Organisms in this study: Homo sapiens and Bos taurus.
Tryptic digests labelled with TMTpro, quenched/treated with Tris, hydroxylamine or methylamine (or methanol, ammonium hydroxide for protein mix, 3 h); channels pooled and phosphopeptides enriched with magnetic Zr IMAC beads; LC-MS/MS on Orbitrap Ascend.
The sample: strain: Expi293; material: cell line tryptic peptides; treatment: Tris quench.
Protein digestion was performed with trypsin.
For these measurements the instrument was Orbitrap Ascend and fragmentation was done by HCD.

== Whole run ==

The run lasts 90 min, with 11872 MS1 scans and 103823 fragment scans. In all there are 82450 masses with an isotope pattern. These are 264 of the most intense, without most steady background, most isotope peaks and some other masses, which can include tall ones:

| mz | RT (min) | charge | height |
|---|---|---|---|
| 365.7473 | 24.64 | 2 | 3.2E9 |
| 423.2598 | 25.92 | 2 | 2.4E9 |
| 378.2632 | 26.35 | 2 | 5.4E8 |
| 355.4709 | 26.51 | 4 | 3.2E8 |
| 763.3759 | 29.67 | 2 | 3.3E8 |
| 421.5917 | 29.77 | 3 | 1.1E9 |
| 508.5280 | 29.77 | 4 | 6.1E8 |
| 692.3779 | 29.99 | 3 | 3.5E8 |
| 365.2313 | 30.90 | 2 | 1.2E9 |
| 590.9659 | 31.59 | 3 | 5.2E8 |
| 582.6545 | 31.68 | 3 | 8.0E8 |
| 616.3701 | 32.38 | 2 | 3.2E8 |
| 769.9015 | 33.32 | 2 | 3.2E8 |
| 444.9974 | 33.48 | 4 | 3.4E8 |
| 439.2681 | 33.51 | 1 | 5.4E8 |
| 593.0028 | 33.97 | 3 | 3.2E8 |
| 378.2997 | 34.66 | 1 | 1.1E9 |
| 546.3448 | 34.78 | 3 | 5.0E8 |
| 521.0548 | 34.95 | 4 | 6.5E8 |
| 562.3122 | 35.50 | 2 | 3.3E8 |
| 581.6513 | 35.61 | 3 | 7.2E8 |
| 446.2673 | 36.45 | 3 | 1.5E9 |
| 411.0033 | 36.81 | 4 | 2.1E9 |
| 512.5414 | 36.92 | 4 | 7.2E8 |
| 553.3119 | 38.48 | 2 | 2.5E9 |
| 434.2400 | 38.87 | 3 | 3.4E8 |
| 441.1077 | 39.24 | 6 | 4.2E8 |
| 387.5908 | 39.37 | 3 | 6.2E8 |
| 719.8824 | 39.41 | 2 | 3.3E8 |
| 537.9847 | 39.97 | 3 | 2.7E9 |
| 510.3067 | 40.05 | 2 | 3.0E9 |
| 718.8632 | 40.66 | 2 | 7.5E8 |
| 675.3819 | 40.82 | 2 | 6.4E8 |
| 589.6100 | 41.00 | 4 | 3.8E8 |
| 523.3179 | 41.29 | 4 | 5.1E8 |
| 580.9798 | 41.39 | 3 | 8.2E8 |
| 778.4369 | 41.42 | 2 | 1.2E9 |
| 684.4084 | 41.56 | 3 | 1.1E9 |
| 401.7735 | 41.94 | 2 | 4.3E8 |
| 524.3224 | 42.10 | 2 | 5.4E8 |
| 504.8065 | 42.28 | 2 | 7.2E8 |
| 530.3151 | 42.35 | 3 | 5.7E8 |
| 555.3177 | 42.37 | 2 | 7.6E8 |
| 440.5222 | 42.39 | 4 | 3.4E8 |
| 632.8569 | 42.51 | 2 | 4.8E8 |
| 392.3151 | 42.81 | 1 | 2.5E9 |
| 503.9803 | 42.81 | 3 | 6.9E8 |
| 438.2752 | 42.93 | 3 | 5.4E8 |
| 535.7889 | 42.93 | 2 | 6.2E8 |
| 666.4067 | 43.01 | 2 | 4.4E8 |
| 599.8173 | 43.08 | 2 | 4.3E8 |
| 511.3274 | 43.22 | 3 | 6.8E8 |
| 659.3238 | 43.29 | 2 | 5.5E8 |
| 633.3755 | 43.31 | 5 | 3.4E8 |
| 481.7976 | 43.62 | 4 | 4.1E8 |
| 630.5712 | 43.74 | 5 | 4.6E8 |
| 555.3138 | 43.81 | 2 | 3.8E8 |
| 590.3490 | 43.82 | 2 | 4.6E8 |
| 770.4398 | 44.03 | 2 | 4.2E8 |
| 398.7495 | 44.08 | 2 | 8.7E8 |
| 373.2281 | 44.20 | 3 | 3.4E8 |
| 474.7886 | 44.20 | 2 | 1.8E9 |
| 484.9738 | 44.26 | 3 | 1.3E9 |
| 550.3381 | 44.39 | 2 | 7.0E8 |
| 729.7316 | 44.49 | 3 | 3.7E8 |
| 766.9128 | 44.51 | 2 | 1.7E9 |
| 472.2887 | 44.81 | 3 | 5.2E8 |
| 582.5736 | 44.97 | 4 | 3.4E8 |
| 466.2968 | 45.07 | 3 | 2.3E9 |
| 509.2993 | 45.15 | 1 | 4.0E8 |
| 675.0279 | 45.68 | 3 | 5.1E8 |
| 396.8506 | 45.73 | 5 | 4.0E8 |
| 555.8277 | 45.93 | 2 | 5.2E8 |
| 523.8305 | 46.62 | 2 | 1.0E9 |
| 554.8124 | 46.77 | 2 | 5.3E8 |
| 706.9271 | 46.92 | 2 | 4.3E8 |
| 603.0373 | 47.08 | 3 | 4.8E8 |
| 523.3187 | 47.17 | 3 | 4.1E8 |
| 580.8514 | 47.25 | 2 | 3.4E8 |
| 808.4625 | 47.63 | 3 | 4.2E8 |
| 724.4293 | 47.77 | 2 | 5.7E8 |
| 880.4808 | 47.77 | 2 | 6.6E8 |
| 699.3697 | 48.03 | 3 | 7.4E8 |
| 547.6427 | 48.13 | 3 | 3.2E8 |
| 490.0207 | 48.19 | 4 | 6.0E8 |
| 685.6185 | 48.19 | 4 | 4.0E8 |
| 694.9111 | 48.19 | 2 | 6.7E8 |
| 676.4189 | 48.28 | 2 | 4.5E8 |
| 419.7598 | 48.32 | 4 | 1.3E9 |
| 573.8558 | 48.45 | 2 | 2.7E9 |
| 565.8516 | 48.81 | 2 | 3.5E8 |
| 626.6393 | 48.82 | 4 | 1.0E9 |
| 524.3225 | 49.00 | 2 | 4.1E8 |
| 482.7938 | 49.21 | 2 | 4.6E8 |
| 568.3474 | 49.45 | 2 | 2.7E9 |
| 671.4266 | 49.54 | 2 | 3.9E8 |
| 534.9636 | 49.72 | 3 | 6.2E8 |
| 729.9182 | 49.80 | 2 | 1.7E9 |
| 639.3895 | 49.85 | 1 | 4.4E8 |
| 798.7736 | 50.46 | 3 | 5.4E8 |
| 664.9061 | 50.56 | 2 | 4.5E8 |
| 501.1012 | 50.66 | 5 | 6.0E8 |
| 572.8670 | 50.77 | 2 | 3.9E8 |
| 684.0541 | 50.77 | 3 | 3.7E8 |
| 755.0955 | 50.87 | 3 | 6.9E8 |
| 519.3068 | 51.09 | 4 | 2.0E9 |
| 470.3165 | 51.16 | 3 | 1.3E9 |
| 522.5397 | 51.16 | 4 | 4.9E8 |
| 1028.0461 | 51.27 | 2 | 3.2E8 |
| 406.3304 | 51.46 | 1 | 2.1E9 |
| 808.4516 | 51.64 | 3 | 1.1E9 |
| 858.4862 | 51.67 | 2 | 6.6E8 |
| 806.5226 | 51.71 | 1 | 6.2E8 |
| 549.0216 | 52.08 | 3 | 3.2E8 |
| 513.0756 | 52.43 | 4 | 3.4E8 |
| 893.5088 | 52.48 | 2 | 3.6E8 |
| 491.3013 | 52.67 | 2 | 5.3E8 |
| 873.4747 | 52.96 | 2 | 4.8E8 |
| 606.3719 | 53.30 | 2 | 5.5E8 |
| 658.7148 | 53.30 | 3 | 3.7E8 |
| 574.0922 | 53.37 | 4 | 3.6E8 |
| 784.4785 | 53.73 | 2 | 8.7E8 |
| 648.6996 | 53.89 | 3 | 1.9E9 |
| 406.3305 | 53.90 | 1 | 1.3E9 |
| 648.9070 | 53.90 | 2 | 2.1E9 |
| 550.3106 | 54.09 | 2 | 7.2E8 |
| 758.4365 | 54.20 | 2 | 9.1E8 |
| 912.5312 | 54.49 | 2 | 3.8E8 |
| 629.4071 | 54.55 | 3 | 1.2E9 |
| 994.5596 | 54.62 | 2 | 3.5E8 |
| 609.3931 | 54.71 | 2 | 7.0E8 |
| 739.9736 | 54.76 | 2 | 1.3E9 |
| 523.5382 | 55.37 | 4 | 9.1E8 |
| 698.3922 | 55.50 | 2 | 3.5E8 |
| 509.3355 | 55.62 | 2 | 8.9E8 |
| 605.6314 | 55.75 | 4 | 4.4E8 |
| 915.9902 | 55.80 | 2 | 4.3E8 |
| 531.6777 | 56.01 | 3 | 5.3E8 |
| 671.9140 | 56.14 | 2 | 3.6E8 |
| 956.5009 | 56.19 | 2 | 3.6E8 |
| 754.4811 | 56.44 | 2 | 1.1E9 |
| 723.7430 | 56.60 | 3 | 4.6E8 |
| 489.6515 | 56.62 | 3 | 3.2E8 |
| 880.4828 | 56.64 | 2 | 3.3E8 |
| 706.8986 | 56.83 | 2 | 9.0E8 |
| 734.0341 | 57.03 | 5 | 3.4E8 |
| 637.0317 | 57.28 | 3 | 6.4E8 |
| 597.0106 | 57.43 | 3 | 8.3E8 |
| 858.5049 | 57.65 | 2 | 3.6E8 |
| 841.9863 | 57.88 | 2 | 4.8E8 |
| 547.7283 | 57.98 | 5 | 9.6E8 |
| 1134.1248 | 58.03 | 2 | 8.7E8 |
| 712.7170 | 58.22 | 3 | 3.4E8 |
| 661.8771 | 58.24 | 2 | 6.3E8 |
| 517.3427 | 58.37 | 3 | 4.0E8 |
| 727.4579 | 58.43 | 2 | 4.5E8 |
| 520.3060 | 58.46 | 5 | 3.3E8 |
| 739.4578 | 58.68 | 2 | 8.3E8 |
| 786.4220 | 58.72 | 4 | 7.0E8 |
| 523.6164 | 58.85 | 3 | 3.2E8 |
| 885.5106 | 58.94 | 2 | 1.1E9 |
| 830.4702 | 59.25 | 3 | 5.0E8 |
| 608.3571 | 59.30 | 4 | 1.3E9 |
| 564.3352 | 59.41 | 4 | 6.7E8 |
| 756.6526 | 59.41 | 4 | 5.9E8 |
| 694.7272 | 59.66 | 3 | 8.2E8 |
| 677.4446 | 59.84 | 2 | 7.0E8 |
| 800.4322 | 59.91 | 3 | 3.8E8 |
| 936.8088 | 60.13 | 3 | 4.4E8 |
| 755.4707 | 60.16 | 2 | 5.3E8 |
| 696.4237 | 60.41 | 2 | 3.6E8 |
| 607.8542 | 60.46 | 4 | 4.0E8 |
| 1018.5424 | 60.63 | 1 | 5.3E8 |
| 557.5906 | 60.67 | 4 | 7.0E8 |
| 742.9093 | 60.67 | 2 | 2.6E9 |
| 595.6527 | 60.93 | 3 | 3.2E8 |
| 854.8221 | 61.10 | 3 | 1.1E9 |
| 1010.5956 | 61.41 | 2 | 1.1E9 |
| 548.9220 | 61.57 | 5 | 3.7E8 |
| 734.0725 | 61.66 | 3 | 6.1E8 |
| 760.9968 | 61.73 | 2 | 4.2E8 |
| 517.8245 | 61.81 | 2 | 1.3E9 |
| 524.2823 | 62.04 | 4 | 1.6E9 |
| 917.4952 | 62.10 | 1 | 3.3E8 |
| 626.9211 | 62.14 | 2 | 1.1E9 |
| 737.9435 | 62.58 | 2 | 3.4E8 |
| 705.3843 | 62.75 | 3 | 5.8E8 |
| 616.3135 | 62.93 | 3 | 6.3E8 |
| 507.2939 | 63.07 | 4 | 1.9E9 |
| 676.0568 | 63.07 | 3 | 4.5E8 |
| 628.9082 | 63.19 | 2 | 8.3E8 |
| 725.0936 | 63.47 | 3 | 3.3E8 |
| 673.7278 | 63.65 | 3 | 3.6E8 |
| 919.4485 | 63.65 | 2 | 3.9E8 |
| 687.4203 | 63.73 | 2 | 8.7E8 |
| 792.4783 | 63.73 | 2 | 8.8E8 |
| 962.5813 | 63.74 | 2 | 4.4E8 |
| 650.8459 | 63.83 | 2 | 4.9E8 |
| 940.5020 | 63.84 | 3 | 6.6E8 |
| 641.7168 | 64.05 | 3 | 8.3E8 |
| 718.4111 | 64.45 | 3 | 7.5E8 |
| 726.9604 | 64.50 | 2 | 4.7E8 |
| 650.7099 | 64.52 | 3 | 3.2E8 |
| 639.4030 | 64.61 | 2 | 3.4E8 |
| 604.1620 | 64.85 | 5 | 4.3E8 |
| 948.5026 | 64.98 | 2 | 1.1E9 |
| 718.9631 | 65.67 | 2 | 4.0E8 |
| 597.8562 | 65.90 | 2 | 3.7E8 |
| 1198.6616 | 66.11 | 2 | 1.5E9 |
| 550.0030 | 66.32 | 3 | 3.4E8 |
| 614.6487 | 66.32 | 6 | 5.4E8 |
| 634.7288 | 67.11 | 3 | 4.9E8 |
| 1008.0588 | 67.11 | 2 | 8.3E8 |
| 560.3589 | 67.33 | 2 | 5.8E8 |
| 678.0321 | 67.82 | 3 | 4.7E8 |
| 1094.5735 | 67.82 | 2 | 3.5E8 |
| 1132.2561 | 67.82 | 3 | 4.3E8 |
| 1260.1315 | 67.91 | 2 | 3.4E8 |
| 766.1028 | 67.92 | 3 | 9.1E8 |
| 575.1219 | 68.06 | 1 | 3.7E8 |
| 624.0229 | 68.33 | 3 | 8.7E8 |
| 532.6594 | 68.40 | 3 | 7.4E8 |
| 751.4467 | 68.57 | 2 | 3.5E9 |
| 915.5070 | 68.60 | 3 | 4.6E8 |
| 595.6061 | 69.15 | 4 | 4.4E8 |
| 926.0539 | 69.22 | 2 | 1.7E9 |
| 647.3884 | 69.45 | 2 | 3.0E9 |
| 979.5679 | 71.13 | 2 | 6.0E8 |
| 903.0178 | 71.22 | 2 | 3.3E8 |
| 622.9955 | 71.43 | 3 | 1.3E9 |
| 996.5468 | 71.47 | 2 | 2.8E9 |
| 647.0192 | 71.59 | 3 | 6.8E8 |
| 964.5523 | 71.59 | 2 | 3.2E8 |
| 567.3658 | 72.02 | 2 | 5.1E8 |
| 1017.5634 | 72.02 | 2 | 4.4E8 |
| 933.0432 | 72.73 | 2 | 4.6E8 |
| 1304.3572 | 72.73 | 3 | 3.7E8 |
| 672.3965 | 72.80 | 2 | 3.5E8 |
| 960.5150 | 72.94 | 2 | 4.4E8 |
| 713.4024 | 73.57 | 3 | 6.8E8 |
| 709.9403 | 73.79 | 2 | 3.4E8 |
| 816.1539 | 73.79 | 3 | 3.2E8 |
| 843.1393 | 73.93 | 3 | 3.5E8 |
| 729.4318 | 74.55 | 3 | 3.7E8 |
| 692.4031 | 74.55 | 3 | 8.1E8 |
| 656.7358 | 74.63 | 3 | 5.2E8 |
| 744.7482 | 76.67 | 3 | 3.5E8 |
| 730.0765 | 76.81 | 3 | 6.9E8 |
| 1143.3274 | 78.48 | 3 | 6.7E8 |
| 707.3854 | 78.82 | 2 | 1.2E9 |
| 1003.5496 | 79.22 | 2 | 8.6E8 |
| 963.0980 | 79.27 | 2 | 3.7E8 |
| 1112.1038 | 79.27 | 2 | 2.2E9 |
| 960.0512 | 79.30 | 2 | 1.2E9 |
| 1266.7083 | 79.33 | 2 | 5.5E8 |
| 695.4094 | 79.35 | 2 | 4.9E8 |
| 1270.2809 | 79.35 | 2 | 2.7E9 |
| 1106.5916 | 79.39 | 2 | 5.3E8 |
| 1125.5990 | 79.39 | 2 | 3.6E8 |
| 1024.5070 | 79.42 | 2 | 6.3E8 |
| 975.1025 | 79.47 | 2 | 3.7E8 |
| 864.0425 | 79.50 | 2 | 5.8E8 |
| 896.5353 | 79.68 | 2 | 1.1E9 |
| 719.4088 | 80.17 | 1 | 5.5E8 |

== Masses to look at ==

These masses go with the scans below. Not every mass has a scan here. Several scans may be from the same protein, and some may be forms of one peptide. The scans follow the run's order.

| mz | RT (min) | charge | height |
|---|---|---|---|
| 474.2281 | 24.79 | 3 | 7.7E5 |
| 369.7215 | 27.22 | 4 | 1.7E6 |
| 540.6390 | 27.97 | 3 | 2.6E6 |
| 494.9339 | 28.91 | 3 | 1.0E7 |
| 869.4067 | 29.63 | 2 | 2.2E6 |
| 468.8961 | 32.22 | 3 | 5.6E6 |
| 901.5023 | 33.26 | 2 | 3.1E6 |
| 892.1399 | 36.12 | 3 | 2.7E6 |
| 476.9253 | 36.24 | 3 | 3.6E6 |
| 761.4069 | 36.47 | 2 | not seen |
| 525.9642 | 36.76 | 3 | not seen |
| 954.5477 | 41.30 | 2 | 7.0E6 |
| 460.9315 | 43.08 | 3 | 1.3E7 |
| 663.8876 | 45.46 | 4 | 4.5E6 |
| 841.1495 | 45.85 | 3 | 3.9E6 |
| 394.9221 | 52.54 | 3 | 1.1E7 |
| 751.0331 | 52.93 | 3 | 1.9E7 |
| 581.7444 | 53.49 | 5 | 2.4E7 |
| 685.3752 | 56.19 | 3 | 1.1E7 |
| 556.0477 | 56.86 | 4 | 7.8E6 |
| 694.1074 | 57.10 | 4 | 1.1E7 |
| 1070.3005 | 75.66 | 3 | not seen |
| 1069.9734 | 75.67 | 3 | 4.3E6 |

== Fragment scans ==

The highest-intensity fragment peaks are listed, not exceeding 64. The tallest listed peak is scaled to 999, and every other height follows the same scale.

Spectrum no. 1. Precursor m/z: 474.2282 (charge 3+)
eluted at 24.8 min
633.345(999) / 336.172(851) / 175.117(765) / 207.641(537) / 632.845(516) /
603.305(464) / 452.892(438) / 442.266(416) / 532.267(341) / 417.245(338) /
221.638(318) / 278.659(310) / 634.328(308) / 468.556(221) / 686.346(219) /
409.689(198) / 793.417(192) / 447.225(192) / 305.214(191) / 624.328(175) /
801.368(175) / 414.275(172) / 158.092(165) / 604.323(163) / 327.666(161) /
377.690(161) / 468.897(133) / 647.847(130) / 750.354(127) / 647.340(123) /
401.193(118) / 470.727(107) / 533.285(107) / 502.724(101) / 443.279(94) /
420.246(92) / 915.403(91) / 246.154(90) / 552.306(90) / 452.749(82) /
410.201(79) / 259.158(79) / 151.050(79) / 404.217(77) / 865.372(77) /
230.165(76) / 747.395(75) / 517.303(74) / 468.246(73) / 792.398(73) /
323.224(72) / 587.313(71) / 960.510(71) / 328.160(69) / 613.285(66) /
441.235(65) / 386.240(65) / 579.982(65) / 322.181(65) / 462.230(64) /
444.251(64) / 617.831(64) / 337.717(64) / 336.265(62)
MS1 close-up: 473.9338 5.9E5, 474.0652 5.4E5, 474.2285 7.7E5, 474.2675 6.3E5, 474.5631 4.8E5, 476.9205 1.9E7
Top hit: (tmtpro)-HNDM(ox)ADLER, probability 99%
Ions assigned: y1 +R 175.117, y3 +LE 417.245, y4 +D 532.267, y5 +A 603.305, y7 +DM(ox) 865.372, b1 +(tmtpro)-H 442.266, b1++ 221.638, b2++ +N 278.659, b3++ +D 336.172, b4++ +M(ox) 409.689, b6++ +AD 502.724, y1-NH3 158.092, y7-CH4SO 801.368, y8-CH4SO 915.403, a1 414.275, parent-CH4SO+++ 452.892, parent-NH3+++ 468.556, tag ion 305.214

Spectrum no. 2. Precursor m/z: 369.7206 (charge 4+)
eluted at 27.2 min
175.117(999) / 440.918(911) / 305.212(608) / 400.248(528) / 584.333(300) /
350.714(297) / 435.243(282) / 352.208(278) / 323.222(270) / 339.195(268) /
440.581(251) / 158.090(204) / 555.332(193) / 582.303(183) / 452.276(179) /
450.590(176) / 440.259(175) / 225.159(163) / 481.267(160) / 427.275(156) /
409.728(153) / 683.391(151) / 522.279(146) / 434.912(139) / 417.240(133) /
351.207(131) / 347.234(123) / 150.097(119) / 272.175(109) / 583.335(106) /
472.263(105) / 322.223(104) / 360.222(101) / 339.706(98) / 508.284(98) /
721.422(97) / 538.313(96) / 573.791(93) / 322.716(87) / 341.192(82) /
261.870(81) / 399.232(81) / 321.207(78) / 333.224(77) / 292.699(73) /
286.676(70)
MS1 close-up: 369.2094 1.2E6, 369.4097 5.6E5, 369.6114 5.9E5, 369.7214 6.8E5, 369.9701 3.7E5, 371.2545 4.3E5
Top hit: (tmtpro)-RTDVGAGALRR, probability 99%
Ions assigned: y1 +R 175.117, y7++ 350.714, y8++ +V 400.248, y10++ +TD 508.284, b3++ +(tmtpro)-RTD 339.195, b5++ +VG 417.240, b7++ +AG 481.267, y1-NH3 158.090, y3-NH3 427.275, y5-NH3 555.332, y7-NH3 683.391, b7-H2O++ 472.263, tag ion 305.212

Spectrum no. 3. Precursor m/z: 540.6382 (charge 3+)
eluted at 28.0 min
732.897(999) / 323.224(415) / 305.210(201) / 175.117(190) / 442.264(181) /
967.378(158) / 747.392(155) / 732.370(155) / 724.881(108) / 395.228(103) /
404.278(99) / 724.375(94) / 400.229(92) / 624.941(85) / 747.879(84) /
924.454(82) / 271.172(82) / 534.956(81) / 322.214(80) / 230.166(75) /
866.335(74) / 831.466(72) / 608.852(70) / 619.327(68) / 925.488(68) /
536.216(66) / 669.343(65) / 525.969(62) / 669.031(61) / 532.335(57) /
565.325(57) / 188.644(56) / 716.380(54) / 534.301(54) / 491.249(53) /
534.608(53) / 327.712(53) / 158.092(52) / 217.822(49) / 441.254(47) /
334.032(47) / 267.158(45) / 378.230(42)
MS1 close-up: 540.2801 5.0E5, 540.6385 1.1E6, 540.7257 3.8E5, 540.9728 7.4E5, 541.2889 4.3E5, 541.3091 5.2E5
Top hit: (tmtpro)-QRAEVLQSTQR, probability 90%
Ions assigned: y1 +R 175.117, y4 +STQ 491.249, y5 +Q 619.327, y7 +VL 831.466, b4++ 395.228, b7++ +VLQ 565.325, b8++ +S 608.852, y1-NH3 158.092, parent-NH3+++ 534.956, tag ion 305.210

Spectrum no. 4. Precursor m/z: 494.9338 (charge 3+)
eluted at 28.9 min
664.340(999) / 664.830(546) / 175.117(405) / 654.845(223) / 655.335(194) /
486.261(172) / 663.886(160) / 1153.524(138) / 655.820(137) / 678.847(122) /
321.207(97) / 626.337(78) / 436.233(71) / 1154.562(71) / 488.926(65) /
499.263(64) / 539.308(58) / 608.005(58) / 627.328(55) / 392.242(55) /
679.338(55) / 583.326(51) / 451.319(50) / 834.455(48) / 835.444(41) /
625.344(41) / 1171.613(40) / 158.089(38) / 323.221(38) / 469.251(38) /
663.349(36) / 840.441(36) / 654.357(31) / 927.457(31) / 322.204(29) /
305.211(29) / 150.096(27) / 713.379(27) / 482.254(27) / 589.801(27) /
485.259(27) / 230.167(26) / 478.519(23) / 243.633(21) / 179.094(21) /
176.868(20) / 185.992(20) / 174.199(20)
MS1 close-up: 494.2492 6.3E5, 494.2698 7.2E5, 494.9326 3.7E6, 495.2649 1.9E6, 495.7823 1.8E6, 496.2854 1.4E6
Top hit: (tmtpro)-SFSSQRPVDR, probability 99%
Ions assigned: y1 +R 175.117, y4 +PVD 486.261, y4++ 243.633, b1 +(tmtpro)-S 392.242, b2 +F 539.308, b3 +S 626.337, b4 +S 713.379, b6++ +QR 499.263, b9++ +PVD 654.845, y1-NH3 158.089, y5-NH3 625.344, y8-NH3 927.457, parent-H2O+++ 488.926, tag ion 305.211

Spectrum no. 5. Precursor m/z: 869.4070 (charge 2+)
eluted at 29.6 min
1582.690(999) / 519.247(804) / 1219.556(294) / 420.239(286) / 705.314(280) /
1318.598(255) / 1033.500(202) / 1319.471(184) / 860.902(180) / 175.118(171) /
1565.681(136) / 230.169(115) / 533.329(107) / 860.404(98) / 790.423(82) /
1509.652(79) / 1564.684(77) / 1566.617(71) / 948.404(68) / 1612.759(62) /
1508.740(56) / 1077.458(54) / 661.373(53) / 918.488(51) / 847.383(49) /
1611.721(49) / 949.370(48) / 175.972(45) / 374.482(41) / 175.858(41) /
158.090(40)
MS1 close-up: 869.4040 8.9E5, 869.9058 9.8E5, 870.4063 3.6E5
Top hit: (tmtpro)-DLQEQDADAGSER, probability 99%
Ions assigned: y1 +R 175.118, y5 519.247, y7 +AD 705.314, y9 +QD 948.404, y10 +E 1077.458, y12 +LQ 1318.598, b1 +(tmtpro)-D 420.239, b2 +L 533.329, b3 +Q 661.373, b4 +E 790.423, b5 +Q 918.488, b6 +D 1033.500, b8 +AD 1219.556, y1-NH3 158.090, parent-H2O++ 860.404, parent-NH3++ 860.902

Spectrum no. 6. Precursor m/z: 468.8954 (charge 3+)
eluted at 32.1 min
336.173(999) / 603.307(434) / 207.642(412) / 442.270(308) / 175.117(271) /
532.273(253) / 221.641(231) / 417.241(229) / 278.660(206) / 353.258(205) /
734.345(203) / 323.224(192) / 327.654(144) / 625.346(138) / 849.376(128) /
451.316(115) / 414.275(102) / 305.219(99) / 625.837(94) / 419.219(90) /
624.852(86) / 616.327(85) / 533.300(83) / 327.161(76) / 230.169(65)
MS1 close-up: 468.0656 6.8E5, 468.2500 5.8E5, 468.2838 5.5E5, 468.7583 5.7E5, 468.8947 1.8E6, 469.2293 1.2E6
Relative to scan 1, the neutral mass is about 16.00 Da lighter. The peaks in common include that scan's b1, b1++, b2++, b3++, y1, y3, y4 and y5. Shifted by that mass: that scan's y7 to 849.376.
Top hit: (tmtpro)-HNDMADLER, probability 99%
Ions assigned: y1 +R 175.117, y3 +LE 417.241, y4 +D 532.273, y5 +A 603.307, y6 +M 734.345, y7 +D 849.376, b1 +(tmtpro)-H 442.270, b1++ 221.641, b2++ +N 278.660, b3++ +D 336.173, b3-NH3++ 327.654, a1 414.275

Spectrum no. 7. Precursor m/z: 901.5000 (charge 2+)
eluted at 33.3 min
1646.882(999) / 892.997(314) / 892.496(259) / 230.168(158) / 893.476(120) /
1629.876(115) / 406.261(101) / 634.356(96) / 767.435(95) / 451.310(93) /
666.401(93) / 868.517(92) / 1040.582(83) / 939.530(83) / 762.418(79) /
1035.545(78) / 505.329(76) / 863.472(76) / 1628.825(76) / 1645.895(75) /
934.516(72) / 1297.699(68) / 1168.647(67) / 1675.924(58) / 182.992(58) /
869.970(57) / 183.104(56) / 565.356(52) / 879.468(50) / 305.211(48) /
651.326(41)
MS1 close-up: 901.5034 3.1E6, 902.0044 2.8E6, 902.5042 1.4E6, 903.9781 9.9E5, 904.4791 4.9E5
Top hit: (tmtpro)-TVEQTATTTNK(tmtpro), probability 99%
Ions assigned: y1 +K(tmtpro) 451.310, y2 +N 565.356, y3 +T 666.401, y5 +TT 868.517, y6 +A 939.530, y7 +T 1040.582, y8 +Q 1168.647, y9 +E 1297.699, b1 +(tmtpro)-T 406.261, b2 +V 505.329, b3 +E 634.356, b4 +Q 762.418, b5 +T 863.472, b6 +A 934.516, b7 +T 1035.545, parent-H2O++ 892.496, parent-NH3++ 892.997, tag ion 305.211

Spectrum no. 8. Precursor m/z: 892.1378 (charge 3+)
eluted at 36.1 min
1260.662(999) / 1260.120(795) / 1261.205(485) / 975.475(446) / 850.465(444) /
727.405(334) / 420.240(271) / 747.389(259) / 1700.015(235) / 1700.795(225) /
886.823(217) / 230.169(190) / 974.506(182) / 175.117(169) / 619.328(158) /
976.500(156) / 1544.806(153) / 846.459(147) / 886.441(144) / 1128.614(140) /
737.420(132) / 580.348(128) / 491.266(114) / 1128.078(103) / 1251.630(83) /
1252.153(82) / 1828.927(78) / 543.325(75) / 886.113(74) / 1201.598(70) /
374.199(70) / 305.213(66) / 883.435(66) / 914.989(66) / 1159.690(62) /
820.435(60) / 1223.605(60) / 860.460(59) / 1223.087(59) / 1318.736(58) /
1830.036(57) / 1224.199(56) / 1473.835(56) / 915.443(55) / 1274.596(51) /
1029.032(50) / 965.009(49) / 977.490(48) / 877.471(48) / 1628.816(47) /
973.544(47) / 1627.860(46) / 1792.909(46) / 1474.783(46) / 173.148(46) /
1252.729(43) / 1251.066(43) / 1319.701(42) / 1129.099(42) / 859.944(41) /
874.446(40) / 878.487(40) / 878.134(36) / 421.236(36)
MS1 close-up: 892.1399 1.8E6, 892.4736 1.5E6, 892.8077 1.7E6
Top hit: (tmtpro)-DAQQVEPEGQEK(tmtpro)PSPATVR, probability 99%
Ions assigned: y1 +R 175.117, y5 543.325, y7 +PS 727.405, y8 +K(tmtpro) 1159.690, y8++ 580.348, y11 +GQE 1473.835, y11++ 737.420, y13++ +PE 850.465, y14 +E 1828.927, y14++ 914.989, y18++ 1128.078, b1 +(tmtpro)-D 420.240, b2 +A 491.266, b3 +Q 619.328, b4 +Q 747.389, b5 +V 846.459, b8 +EPE 1201.598, b12++ 974.506, tag ion 305.213

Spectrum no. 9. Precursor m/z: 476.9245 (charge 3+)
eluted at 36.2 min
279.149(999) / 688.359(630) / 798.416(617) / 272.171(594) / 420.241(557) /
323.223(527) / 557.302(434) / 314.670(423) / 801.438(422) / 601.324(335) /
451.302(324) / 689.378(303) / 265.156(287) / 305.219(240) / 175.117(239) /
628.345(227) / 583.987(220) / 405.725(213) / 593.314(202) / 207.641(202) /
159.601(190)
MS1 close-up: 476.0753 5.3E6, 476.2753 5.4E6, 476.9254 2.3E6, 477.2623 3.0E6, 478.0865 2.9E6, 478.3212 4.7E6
Top hit: (tmtpro)-DHAISLSEPR, probability 99%
Ions assigned: y1 +R 175.117, y2 +P 272.171, y5 +LSE 601.324, y6 +S 688.359, y7 +I 801.438, b1 +(tmtpro)-D 420.241, b2 +H 557.302, b2++ 279.149, b3 +A 628.345, b3++ 314.670, b5-H2O++ 405.725

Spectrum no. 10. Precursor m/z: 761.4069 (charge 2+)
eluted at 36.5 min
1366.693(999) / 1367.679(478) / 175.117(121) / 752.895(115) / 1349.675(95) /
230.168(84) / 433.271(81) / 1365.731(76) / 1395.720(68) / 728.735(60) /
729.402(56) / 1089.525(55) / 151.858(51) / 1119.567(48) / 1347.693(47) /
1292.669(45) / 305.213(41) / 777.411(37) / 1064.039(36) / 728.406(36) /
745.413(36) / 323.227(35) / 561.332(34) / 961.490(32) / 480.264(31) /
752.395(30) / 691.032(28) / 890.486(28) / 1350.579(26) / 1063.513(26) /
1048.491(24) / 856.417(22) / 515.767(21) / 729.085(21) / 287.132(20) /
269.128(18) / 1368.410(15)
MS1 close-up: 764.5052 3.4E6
Top hit: (tmtpro)-QQSEISAAVER, probability 50% or (tmtpro)-QQSELSAAVER, probability 50%
I/L variants: identical fragment masses.
Ions assigned under the best match: y1 +R 175.117, y7 745.413, y9 +SE 961.490, b1 +(tmtpro)-Q 433.271, b2 +Q 561.332, b4 +SE 777.411, b5 +I 890.486, b10 1347.693, y2-NH3 287.132, y7-NH3 728.406, parent-H2O++ 752.395, parent-NH3++ 752.895, tag ion 305.213

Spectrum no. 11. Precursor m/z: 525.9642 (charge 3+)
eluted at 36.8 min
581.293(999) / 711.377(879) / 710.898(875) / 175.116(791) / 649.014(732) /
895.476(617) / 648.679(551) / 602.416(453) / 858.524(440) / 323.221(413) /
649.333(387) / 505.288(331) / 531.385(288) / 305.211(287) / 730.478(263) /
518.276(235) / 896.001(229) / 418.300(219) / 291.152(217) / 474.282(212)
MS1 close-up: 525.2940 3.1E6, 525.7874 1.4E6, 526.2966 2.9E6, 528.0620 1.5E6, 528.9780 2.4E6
Top hit: (tmtpro)-LLAQQHPPPDR, probability 99%
Ions assigned: y1 +R 175.116, y5 581.293, y5++ 291.152, b1 +(tmtpro)-L 418.300, b2 +L 531.385, b3 +A 602.416, b4 +Q 730.478, b5 +Q 858.524, tag ion 305.211

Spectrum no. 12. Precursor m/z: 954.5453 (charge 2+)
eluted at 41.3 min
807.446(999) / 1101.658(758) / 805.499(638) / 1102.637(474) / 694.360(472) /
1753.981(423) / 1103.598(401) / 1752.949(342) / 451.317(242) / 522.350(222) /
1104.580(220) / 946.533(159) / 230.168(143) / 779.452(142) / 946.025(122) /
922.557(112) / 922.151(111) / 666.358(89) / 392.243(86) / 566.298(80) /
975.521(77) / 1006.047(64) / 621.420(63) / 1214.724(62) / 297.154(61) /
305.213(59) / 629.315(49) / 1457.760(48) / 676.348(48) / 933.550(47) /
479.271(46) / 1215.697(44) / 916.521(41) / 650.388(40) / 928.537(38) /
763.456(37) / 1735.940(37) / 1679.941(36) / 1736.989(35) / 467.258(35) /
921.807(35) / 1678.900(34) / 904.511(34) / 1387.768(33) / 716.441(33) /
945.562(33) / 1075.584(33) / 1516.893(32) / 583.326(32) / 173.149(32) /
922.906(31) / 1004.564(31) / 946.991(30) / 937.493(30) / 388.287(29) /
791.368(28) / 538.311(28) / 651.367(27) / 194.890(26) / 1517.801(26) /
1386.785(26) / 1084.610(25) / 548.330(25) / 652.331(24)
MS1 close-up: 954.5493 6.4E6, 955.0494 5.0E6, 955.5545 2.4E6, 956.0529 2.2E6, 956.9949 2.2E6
Top hit: (tmtpro)-SSSQIPAQPSVAK(tmtpro), probability 99%
Ions assigned: y1 +K(tmtpro) 451.317, y2 +A 522.350, y3 +V 621.420, y5 +PS 805.499, y6 +Q 933.550, y8 +PA 1101.658, y9 +I 1214.724, y12 +SSQ 1516.893, b1 +(tmtpro)-S 392.243, b2 +S 479.271, b3 +S 566.298, b4 +Q 694.360, b5 +I 807.446, b6 +P 904.511, b7 +A 975.521, b8 +Q 1103.598, b12 1457.760, y6-NH3 916.521, y8-NH3 1084.610, b4-H2O 676.348, a3 538.311, a5 779.452, parent-H2O++ 945.562, parent-NH3++ 946.025, int PAQ 297.154, tag ion 305.213, parent-NH3++ isotope 946.533

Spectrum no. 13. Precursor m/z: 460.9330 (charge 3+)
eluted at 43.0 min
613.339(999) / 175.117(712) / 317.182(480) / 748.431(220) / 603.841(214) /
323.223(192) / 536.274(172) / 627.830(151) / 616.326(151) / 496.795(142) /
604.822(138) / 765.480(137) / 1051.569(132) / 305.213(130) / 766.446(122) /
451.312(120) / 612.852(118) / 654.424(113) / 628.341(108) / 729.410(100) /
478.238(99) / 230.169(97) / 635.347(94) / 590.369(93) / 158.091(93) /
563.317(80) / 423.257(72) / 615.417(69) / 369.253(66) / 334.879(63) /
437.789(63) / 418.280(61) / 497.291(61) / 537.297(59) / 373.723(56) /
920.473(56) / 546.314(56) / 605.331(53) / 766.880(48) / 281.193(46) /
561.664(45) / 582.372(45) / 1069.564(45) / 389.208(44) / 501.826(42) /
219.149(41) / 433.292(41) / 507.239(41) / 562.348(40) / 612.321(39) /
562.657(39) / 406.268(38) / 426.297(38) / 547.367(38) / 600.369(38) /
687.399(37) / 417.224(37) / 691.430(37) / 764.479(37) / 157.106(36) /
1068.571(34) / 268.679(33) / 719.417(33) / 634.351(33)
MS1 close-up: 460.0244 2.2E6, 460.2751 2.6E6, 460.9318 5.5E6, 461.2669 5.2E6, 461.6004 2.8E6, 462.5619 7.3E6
Top hit: (tmtpro)-RGDIVFVDR, probability 99%
Ions assigned: y1 +R 175.117, y3 +VD 389.208, y4 +F 536.274, y5 +V 635.347, y6 +I 748.431, y8 +GD 920.473, b3++ +(tmtpro)-RGD 317.182, b4++ +I 373.723, b5++ +V 423.257, b6++ +F 496.795, b7++ +V 546.314, b8++ +D 603.841, y1-H2O 157.106, y1-NH3 158.091, b3-NH3 616.326, b4-NH3 729.410, tag ion 305.213

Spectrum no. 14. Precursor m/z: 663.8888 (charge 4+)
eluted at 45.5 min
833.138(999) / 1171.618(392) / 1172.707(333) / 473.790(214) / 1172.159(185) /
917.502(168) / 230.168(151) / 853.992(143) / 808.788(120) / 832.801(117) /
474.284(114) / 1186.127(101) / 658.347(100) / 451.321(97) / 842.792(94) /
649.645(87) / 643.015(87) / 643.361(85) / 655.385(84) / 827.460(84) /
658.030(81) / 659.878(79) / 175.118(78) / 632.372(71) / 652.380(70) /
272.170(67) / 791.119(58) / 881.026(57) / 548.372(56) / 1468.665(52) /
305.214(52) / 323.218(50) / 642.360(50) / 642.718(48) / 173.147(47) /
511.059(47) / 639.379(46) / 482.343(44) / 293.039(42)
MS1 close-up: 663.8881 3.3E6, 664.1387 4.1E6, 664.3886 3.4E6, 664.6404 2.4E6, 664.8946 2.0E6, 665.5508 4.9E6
Top hit: (tmtpro)-LLK(tmtpro)EQEIEDQK(tmtpro)NPR, probability 90%
Ions assigned: y1 +R 175.118, y2 +P 272.170, y5++ +QK(tmtpro)N 473.790, b3++ +(tmtpro)-LLK(tmtpro) 482.343, b9++ 853.992, y8-H2O++ 643.361, tag ion 305.214

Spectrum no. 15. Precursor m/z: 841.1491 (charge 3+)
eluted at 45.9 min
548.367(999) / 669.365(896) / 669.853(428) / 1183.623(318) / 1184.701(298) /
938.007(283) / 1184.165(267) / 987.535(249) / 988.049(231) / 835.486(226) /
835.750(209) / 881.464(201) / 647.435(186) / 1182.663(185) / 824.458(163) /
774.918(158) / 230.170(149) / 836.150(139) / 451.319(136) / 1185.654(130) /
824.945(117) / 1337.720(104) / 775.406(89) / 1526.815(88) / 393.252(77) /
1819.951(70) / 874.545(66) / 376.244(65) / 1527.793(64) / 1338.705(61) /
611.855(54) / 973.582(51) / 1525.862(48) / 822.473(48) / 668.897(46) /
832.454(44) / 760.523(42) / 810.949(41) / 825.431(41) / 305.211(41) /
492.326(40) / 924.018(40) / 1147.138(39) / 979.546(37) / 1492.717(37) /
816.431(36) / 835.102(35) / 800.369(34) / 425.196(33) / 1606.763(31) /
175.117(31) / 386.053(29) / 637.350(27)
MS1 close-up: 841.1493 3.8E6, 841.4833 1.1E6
Top hit: (tmtpro)-AENK(tmtpro)GNDPNVNIVPK(tmtpro), probability 99%
Ions assigned: y1 +K(tmtpro) 451.319, y2 +P 548.367, y3 +V 647.435, y4 +I 760.523, y5 +N 874.545, y8 +PNV 1184.701, b1 +(tmtpro)-A 376.244, b6++ 611.855, b7 +D 1337.720, b7++ 669.365, b9++ +PN 774.918, b10++ +V 824.458, b11++ +N 881.464, b12++ +I 938.007, b13++ +V 987.535, parent-NH3+++ 835.486, tag ion 305.211

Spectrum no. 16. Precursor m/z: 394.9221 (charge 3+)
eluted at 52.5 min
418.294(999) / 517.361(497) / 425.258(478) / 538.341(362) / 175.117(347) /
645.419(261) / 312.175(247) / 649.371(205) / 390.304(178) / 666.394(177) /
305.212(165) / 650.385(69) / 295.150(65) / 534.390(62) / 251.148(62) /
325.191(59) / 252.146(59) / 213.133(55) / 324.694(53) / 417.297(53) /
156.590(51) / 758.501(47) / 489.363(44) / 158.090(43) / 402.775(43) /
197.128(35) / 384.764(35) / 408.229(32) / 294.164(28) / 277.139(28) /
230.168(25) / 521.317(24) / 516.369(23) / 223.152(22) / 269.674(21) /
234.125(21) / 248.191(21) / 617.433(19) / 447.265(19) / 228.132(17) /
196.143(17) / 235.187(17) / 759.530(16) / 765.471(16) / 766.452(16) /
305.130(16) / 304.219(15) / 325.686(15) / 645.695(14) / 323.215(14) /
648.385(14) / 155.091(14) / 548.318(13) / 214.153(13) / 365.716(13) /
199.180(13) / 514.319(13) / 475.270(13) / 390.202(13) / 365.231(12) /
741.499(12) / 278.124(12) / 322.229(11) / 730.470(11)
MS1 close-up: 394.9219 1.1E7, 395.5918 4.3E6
Top hit: (tmtpro)-LVQILHR, probability 99%
Ions assigned: y1 +R 175.117, y2 +H 312.175, y2++ 156.590, y3 +L 425.258, y3++ 213.133, y4 +I 538.341, y4++ 269.674, y5 +Q 666.394, y6 +V 765.471, b1 +(tmtpro)-L 418.294, b2 +V 517.361, b3 +Q 645.419, b4 +I 758.501, y1-NH3 158.090, y2-H2O 294.164, y2-NH3 295.150, y3-NH3 408.229, y4-NH3 521.317, y5-NH3 649.371, y5-NH3++ 325.191, a1 390.304, a2 489.363, int LH-CO 223.152, int VQ 228.132, int LH 251.148, tag ion 305.212

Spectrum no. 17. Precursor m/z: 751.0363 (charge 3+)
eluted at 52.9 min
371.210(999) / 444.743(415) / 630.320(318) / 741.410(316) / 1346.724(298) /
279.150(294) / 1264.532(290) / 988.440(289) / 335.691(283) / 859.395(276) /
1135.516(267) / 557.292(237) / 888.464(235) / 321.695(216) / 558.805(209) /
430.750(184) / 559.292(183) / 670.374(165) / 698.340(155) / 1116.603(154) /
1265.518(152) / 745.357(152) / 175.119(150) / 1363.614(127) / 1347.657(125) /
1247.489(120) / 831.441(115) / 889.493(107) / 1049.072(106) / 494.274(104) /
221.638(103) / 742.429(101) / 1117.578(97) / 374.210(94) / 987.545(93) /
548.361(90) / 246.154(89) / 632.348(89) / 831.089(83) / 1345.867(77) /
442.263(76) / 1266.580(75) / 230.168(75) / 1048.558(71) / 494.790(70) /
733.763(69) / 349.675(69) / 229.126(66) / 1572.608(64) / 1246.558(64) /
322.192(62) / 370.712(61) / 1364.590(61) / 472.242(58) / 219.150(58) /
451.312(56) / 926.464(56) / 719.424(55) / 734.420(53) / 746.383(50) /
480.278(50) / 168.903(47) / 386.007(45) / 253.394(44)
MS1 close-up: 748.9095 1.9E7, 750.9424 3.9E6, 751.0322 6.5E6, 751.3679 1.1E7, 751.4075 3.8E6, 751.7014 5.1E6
Top hit: (tmtpro)-HDIAFVEFENDGQAGAAR, probability 99%
Ions assigned: y1 +R 175.119, y2 +A 246.154, y4 +GA 374.210, y7 +GQA 630.320, y8 +D 745.357, y9 +N 859.395, y10 +E 988.440, y11 +F 1135.516, y12 +E 1264.532, y13 +V 1363.614, b1 +(tmtpro)-H 442.263, b1++ 221.638, b2 +D 557.292, b2++ 279.150, b3 +I 670.374, b3++ 335.691, b4 +A 741.410, b4++ 371.210, b5 +F 888.464, b5++ 444.743, b6 +V 987.545, b6++ 494.274, b7 +E 1116.603, b7++ 558.805, y2-NH3 229.126, y12-H2O 1246.558

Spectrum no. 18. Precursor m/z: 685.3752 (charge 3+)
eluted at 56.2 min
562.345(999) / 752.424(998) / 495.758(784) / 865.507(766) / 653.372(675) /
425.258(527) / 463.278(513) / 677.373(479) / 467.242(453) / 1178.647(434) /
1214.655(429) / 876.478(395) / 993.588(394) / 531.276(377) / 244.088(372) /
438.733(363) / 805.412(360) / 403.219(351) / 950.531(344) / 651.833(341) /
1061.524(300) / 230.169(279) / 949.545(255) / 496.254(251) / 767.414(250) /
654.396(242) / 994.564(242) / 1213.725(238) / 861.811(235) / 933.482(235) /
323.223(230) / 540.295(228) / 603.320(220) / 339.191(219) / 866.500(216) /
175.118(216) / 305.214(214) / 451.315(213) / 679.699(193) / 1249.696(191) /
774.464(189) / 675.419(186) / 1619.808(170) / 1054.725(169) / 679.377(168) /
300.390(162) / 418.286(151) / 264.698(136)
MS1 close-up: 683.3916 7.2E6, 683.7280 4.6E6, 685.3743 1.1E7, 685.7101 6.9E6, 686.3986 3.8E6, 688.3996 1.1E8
Top hit: (tmtpro)-SAVDQAGGAQIVIDHLR, probability 99%
Ions assigned: y1 +R 175.118, y3 +HL 425.258, y4 +D 540.295, y5 +I 653.372, y6 +V 752.424, y7 +I 865.507, y8 +Q 993.588, y11 +GGA 1178.647, y12 +A 1249.696, b2 +(tmtpro)-SA 463.278, b3 +V 562.345, b4 +D 677.373, b6 +QA 876.478, b7 +G 933.482, parent-H2O+++ 679.377, parent-NH3+++ 679.699, tag ion 305.214

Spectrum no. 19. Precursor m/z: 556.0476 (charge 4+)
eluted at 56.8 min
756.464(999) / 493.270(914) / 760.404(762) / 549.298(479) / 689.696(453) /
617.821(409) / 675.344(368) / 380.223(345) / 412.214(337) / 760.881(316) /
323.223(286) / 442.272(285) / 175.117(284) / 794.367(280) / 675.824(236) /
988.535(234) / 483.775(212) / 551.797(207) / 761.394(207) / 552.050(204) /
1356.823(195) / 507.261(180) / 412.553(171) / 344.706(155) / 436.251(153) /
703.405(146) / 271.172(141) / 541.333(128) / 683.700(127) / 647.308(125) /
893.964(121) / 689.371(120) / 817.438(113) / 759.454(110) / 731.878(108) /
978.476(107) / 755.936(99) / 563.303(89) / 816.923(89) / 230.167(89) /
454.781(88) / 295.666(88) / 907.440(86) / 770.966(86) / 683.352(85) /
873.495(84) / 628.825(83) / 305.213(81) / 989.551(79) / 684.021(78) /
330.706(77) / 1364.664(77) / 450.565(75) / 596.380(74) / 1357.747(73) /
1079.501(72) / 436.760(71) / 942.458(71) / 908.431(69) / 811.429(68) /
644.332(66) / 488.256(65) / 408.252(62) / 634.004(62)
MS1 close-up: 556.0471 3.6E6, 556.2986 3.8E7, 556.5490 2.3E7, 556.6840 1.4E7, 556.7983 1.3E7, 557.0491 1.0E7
Top hit: not identified

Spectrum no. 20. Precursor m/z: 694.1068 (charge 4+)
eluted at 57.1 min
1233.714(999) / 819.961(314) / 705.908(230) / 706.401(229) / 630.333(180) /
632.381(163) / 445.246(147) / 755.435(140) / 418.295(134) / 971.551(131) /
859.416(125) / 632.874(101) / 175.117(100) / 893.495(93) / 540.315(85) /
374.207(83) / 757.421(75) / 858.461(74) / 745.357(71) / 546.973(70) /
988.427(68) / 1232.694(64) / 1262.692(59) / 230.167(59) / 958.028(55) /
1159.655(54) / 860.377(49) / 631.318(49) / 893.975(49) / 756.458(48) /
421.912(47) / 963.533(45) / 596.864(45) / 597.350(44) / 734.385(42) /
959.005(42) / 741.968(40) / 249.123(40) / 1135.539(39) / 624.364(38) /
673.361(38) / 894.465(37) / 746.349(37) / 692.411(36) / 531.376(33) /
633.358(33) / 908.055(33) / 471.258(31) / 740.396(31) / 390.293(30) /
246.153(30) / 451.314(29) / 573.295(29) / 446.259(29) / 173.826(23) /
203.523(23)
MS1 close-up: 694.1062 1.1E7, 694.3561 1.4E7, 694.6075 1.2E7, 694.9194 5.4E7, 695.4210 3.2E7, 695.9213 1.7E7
Against scan 17, the neutral mass is about 522.31 Da heavier. Recurring here: scan 17's y1, y2, y4, y7, y8 and y10. Moved by the same mass, divided by the ion's charge: that scan's b2++ to 540.315 (b7++ here), b4++ to 632.381 (b9++ here), b5++ to 705.908 (b10++ here), b6++ to 755.435 (b11++ here), b7++ to 819.961 (b12++ here).
Top hit: (tmtpro)-LVPGRHDIAFVEFENDGQAGAAR, probability 99%
Ions assigned: y1 +R 175.117, y2 +A 246.153, y4 +GA 374.207, y5 +A 445.246, y6 +Q 573.295, y7 +G 630.333, y8 +D 745.357, y9 +N 859.416, y10 +E 988.427, b1 +(tmtpro)-L 418.295, b7++ 540.315, b8++ +I 596.864, b9++ +A 632.381, b9+++ 421.912, b10++ +F 705.908, b11++ +V 755.435, b12++ +E 819.961, b12+++ 546.973, b13++ +F 893.495, b14++ +E 958.028, b17+++ +NDG 734.385, a1 390.293

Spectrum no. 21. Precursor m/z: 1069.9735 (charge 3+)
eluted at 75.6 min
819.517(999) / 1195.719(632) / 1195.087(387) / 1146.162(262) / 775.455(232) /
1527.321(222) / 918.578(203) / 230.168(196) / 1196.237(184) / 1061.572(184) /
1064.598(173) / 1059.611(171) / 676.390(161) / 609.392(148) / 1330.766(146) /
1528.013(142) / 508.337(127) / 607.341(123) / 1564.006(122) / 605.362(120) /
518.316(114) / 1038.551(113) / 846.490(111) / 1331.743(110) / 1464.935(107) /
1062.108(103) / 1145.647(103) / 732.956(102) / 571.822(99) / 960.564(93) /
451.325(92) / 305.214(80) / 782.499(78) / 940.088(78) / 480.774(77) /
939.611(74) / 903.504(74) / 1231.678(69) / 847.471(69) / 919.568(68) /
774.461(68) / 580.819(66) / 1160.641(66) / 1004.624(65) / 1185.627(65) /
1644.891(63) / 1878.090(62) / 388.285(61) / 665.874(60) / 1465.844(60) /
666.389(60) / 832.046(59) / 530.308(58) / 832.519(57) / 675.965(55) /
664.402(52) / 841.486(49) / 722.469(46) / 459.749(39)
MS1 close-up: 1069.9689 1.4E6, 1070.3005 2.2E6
Top hit: (tmtpro)-GGVSAVAGGVTAVGSAVVNK(tmtpro)VPLTGK(tmtpro), probability 99%
Ions assigned: y1 +K(tmtpro) 451.325, y2 +G 508.337, y3 +T 609.392, y4 +L 722.469, y5 +P 819.517, y6 +V 918.578, y7++ +K(tmtpro) 675.965, y8 +N 1464.935, y8++ 732.956, y9 +V 1564.006, y9++ 782.499, y10++ +V 832.046, b3 +(tmtpro)-GGV 518.316, b4 +S 605.362, b5 +A 676.390, b6 +V 775.455, b7 +A 846.490, b8 +G 903.504, b10 +GV 1059.611, b11 +T 1160.641, b12 +A 1231.678, b13 +V 1330.766, b17 1644.891, b20++ +VNK(tmtpro) 1145.647, tag ion 305.214

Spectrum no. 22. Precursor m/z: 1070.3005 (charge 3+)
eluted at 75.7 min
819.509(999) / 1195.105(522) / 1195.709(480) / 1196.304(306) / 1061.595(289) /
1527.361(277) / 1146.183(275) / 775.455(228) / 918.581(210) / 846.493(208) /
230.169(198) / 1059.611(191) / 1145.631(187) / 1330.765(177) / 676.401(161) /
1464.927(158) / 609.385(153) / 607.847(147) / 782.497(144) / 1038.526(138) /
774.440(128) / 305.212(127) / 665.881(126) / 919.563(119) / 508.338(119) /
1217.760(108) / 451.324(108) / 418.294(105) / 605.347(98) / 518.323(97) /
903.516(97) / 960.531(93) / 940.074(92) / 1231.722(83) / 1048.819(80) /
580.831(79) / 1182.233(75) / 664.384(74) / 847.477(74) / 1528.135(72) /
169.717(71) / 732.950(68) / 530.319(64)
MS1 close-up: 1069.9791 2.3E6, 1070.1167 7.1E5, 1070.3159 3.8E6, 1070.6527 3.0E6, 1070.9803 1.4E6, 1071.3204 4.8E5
Top hit: (tmtpro)-GGVSAVAGGVTAVGSAVVNK(tmtpro)VPLTGK(tmtpro) at M+1, probability 60% or (tmtpro)-GGVSAVAGGVTAVGSAVVN(deam)K(tmtpro)VPLTGK(tmtpro), probability 5%
Either deamidation, or the instrument picked a heavier isotope.
Ions assigned under the best match: y1 +K(tmtpro) 451.324, y2 +G 508.338, y3 +T 609.385, y5 +PL 819.509, y6 +V 918.581, y8 +NK(tmtpro) 1464.927, y9++ +V 782.497, b3 +(tmtpro)-GGV 518.323, b4 +S 605.347, b5 +A 676.401, b6 +V 775.455, b7 +A 846.493, b8 +G 903.516, b9 +G 960.531, b10 +V 1059.611, b13 +TAV 1330.765, tag ion 305.212

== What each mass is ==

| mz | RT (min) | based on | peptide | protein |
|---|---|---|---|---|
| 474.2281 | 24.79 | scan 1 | (tmtpro)-HNDM(ox)ADLER | SPTLC1 |
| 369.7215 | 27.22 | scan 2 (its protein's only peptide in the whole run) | (tmtpro)-RTDVGAGALRR | TP53BP1 (rests on one peptide) |
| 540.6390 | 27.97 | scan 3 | (tmtpro)-QRAEVLQSTQR | PRRC2C |
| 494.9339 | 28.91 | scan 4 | (tmtpro)-SFSSQRPVDR | PRRC2C |
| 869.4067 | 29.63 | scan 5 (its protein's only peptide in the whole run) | (tmtpro)-DLQEQDADAGSER | DHX57 (rests on one peptide) |
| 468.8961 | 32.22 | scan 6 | (tmtpro)-HNDMADLER | SPTLC1 |
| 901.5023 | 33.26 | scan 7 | (tmtpro)-TVEQTATTTNK(tmtpro) | SNRPB2 |
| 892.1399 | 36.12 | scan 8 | (tmtpro)-DAQQVEPEGQEK(tmtpro)PSPATVR | PRRC2C |
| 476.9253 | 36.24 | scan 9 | (tmtpro)-DHAISLSEPR | PRRC2C |
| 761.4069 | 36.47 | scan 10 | (tmtpro)-QQSEISAAVER (I or L uncertain) | PRRC2C |
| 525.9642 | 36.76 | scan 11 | (tmtpro)-LLAQQHPPPDR | PRRC2C |
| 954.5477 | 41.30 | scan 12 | (tmtpro)-SSSQIPAQPSVAK(tmtpro) | PRRC2C |
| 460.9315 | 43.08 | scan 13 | (tmtpro)-RGDIVFVDR | SPTLC1 |
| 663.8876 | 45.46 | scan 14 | (tmtpro)-LLK(tmtpro)EQEIEDQK(tmtpro)NPR | SPTLC1 |
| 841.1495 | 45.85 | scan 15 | (tmtpro)-AENK(tmtpro)GNDPNVNIVPK(tmtpro) | PRRC2C |
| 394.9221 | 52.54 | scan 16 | (tmtpro)-LVQILHR | RAP1GDS1 |
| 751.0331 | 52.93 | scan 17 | (tmtpro)-HDIAFVEFENDGQAGAAR | SNRPB2 |
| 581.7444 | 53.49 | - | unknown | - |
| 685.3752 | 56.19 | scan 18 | (tmtpro)-SAVDQAGGAQIVIDHLR | RAP1GDS1 |
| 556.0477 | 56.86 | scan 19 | unknown | - |
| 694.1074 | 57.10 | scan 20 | (tmtpro)-LVPGRHDIAFVEFENDGQAGAAR | SNRPB2 |
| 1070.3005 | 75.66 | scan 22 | (tmtpro)-GGVSAVAGGVTAVGSAVVNK(tmtpro)VPLTGK(tmtpro) at M+1 (uncertain) | TMEM263, if the peptide is right |
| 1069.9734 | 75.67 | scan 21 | (tmtpro)-GGVSAVAGGVTAVGSAVVNK(tmtpro)VPLTGK(tmtpro) | TMEM263 |

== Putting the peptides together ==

- Scans 1, 6, 13 and 14: 3 peptides of Serine palmitoyltransferase 1 (SPTLC1, O15269). These scans cover residues 181-189 and 211-233 of its 473 residues.
- Scans 3, 4, 8, 9, 10, 11, 12 and 15: 8 peptides of Protein PRRC2C (PRRC2C, Q9Y520). These scans cover residues 65-79, 375-387, 412-422, 451-461, 795-804, 1542-1551, 2130-2148 and 2813-2823 of its 2896 residues.
- Scans 7, 17 and 20: 3 peptides of U2 small nuclear ribonucleoprotein B'' (SNRPB2, P08579). These scans cover residues 112-122 and 182-204 of its 225 residues.
- Scans 16 and 18: 2 peptides of Rap1 GTPase-GDP dissociation stimulator 1 (RAP1GDS1, P52306). These scans cover residues 125-141 and 534-540 of its 607 residues.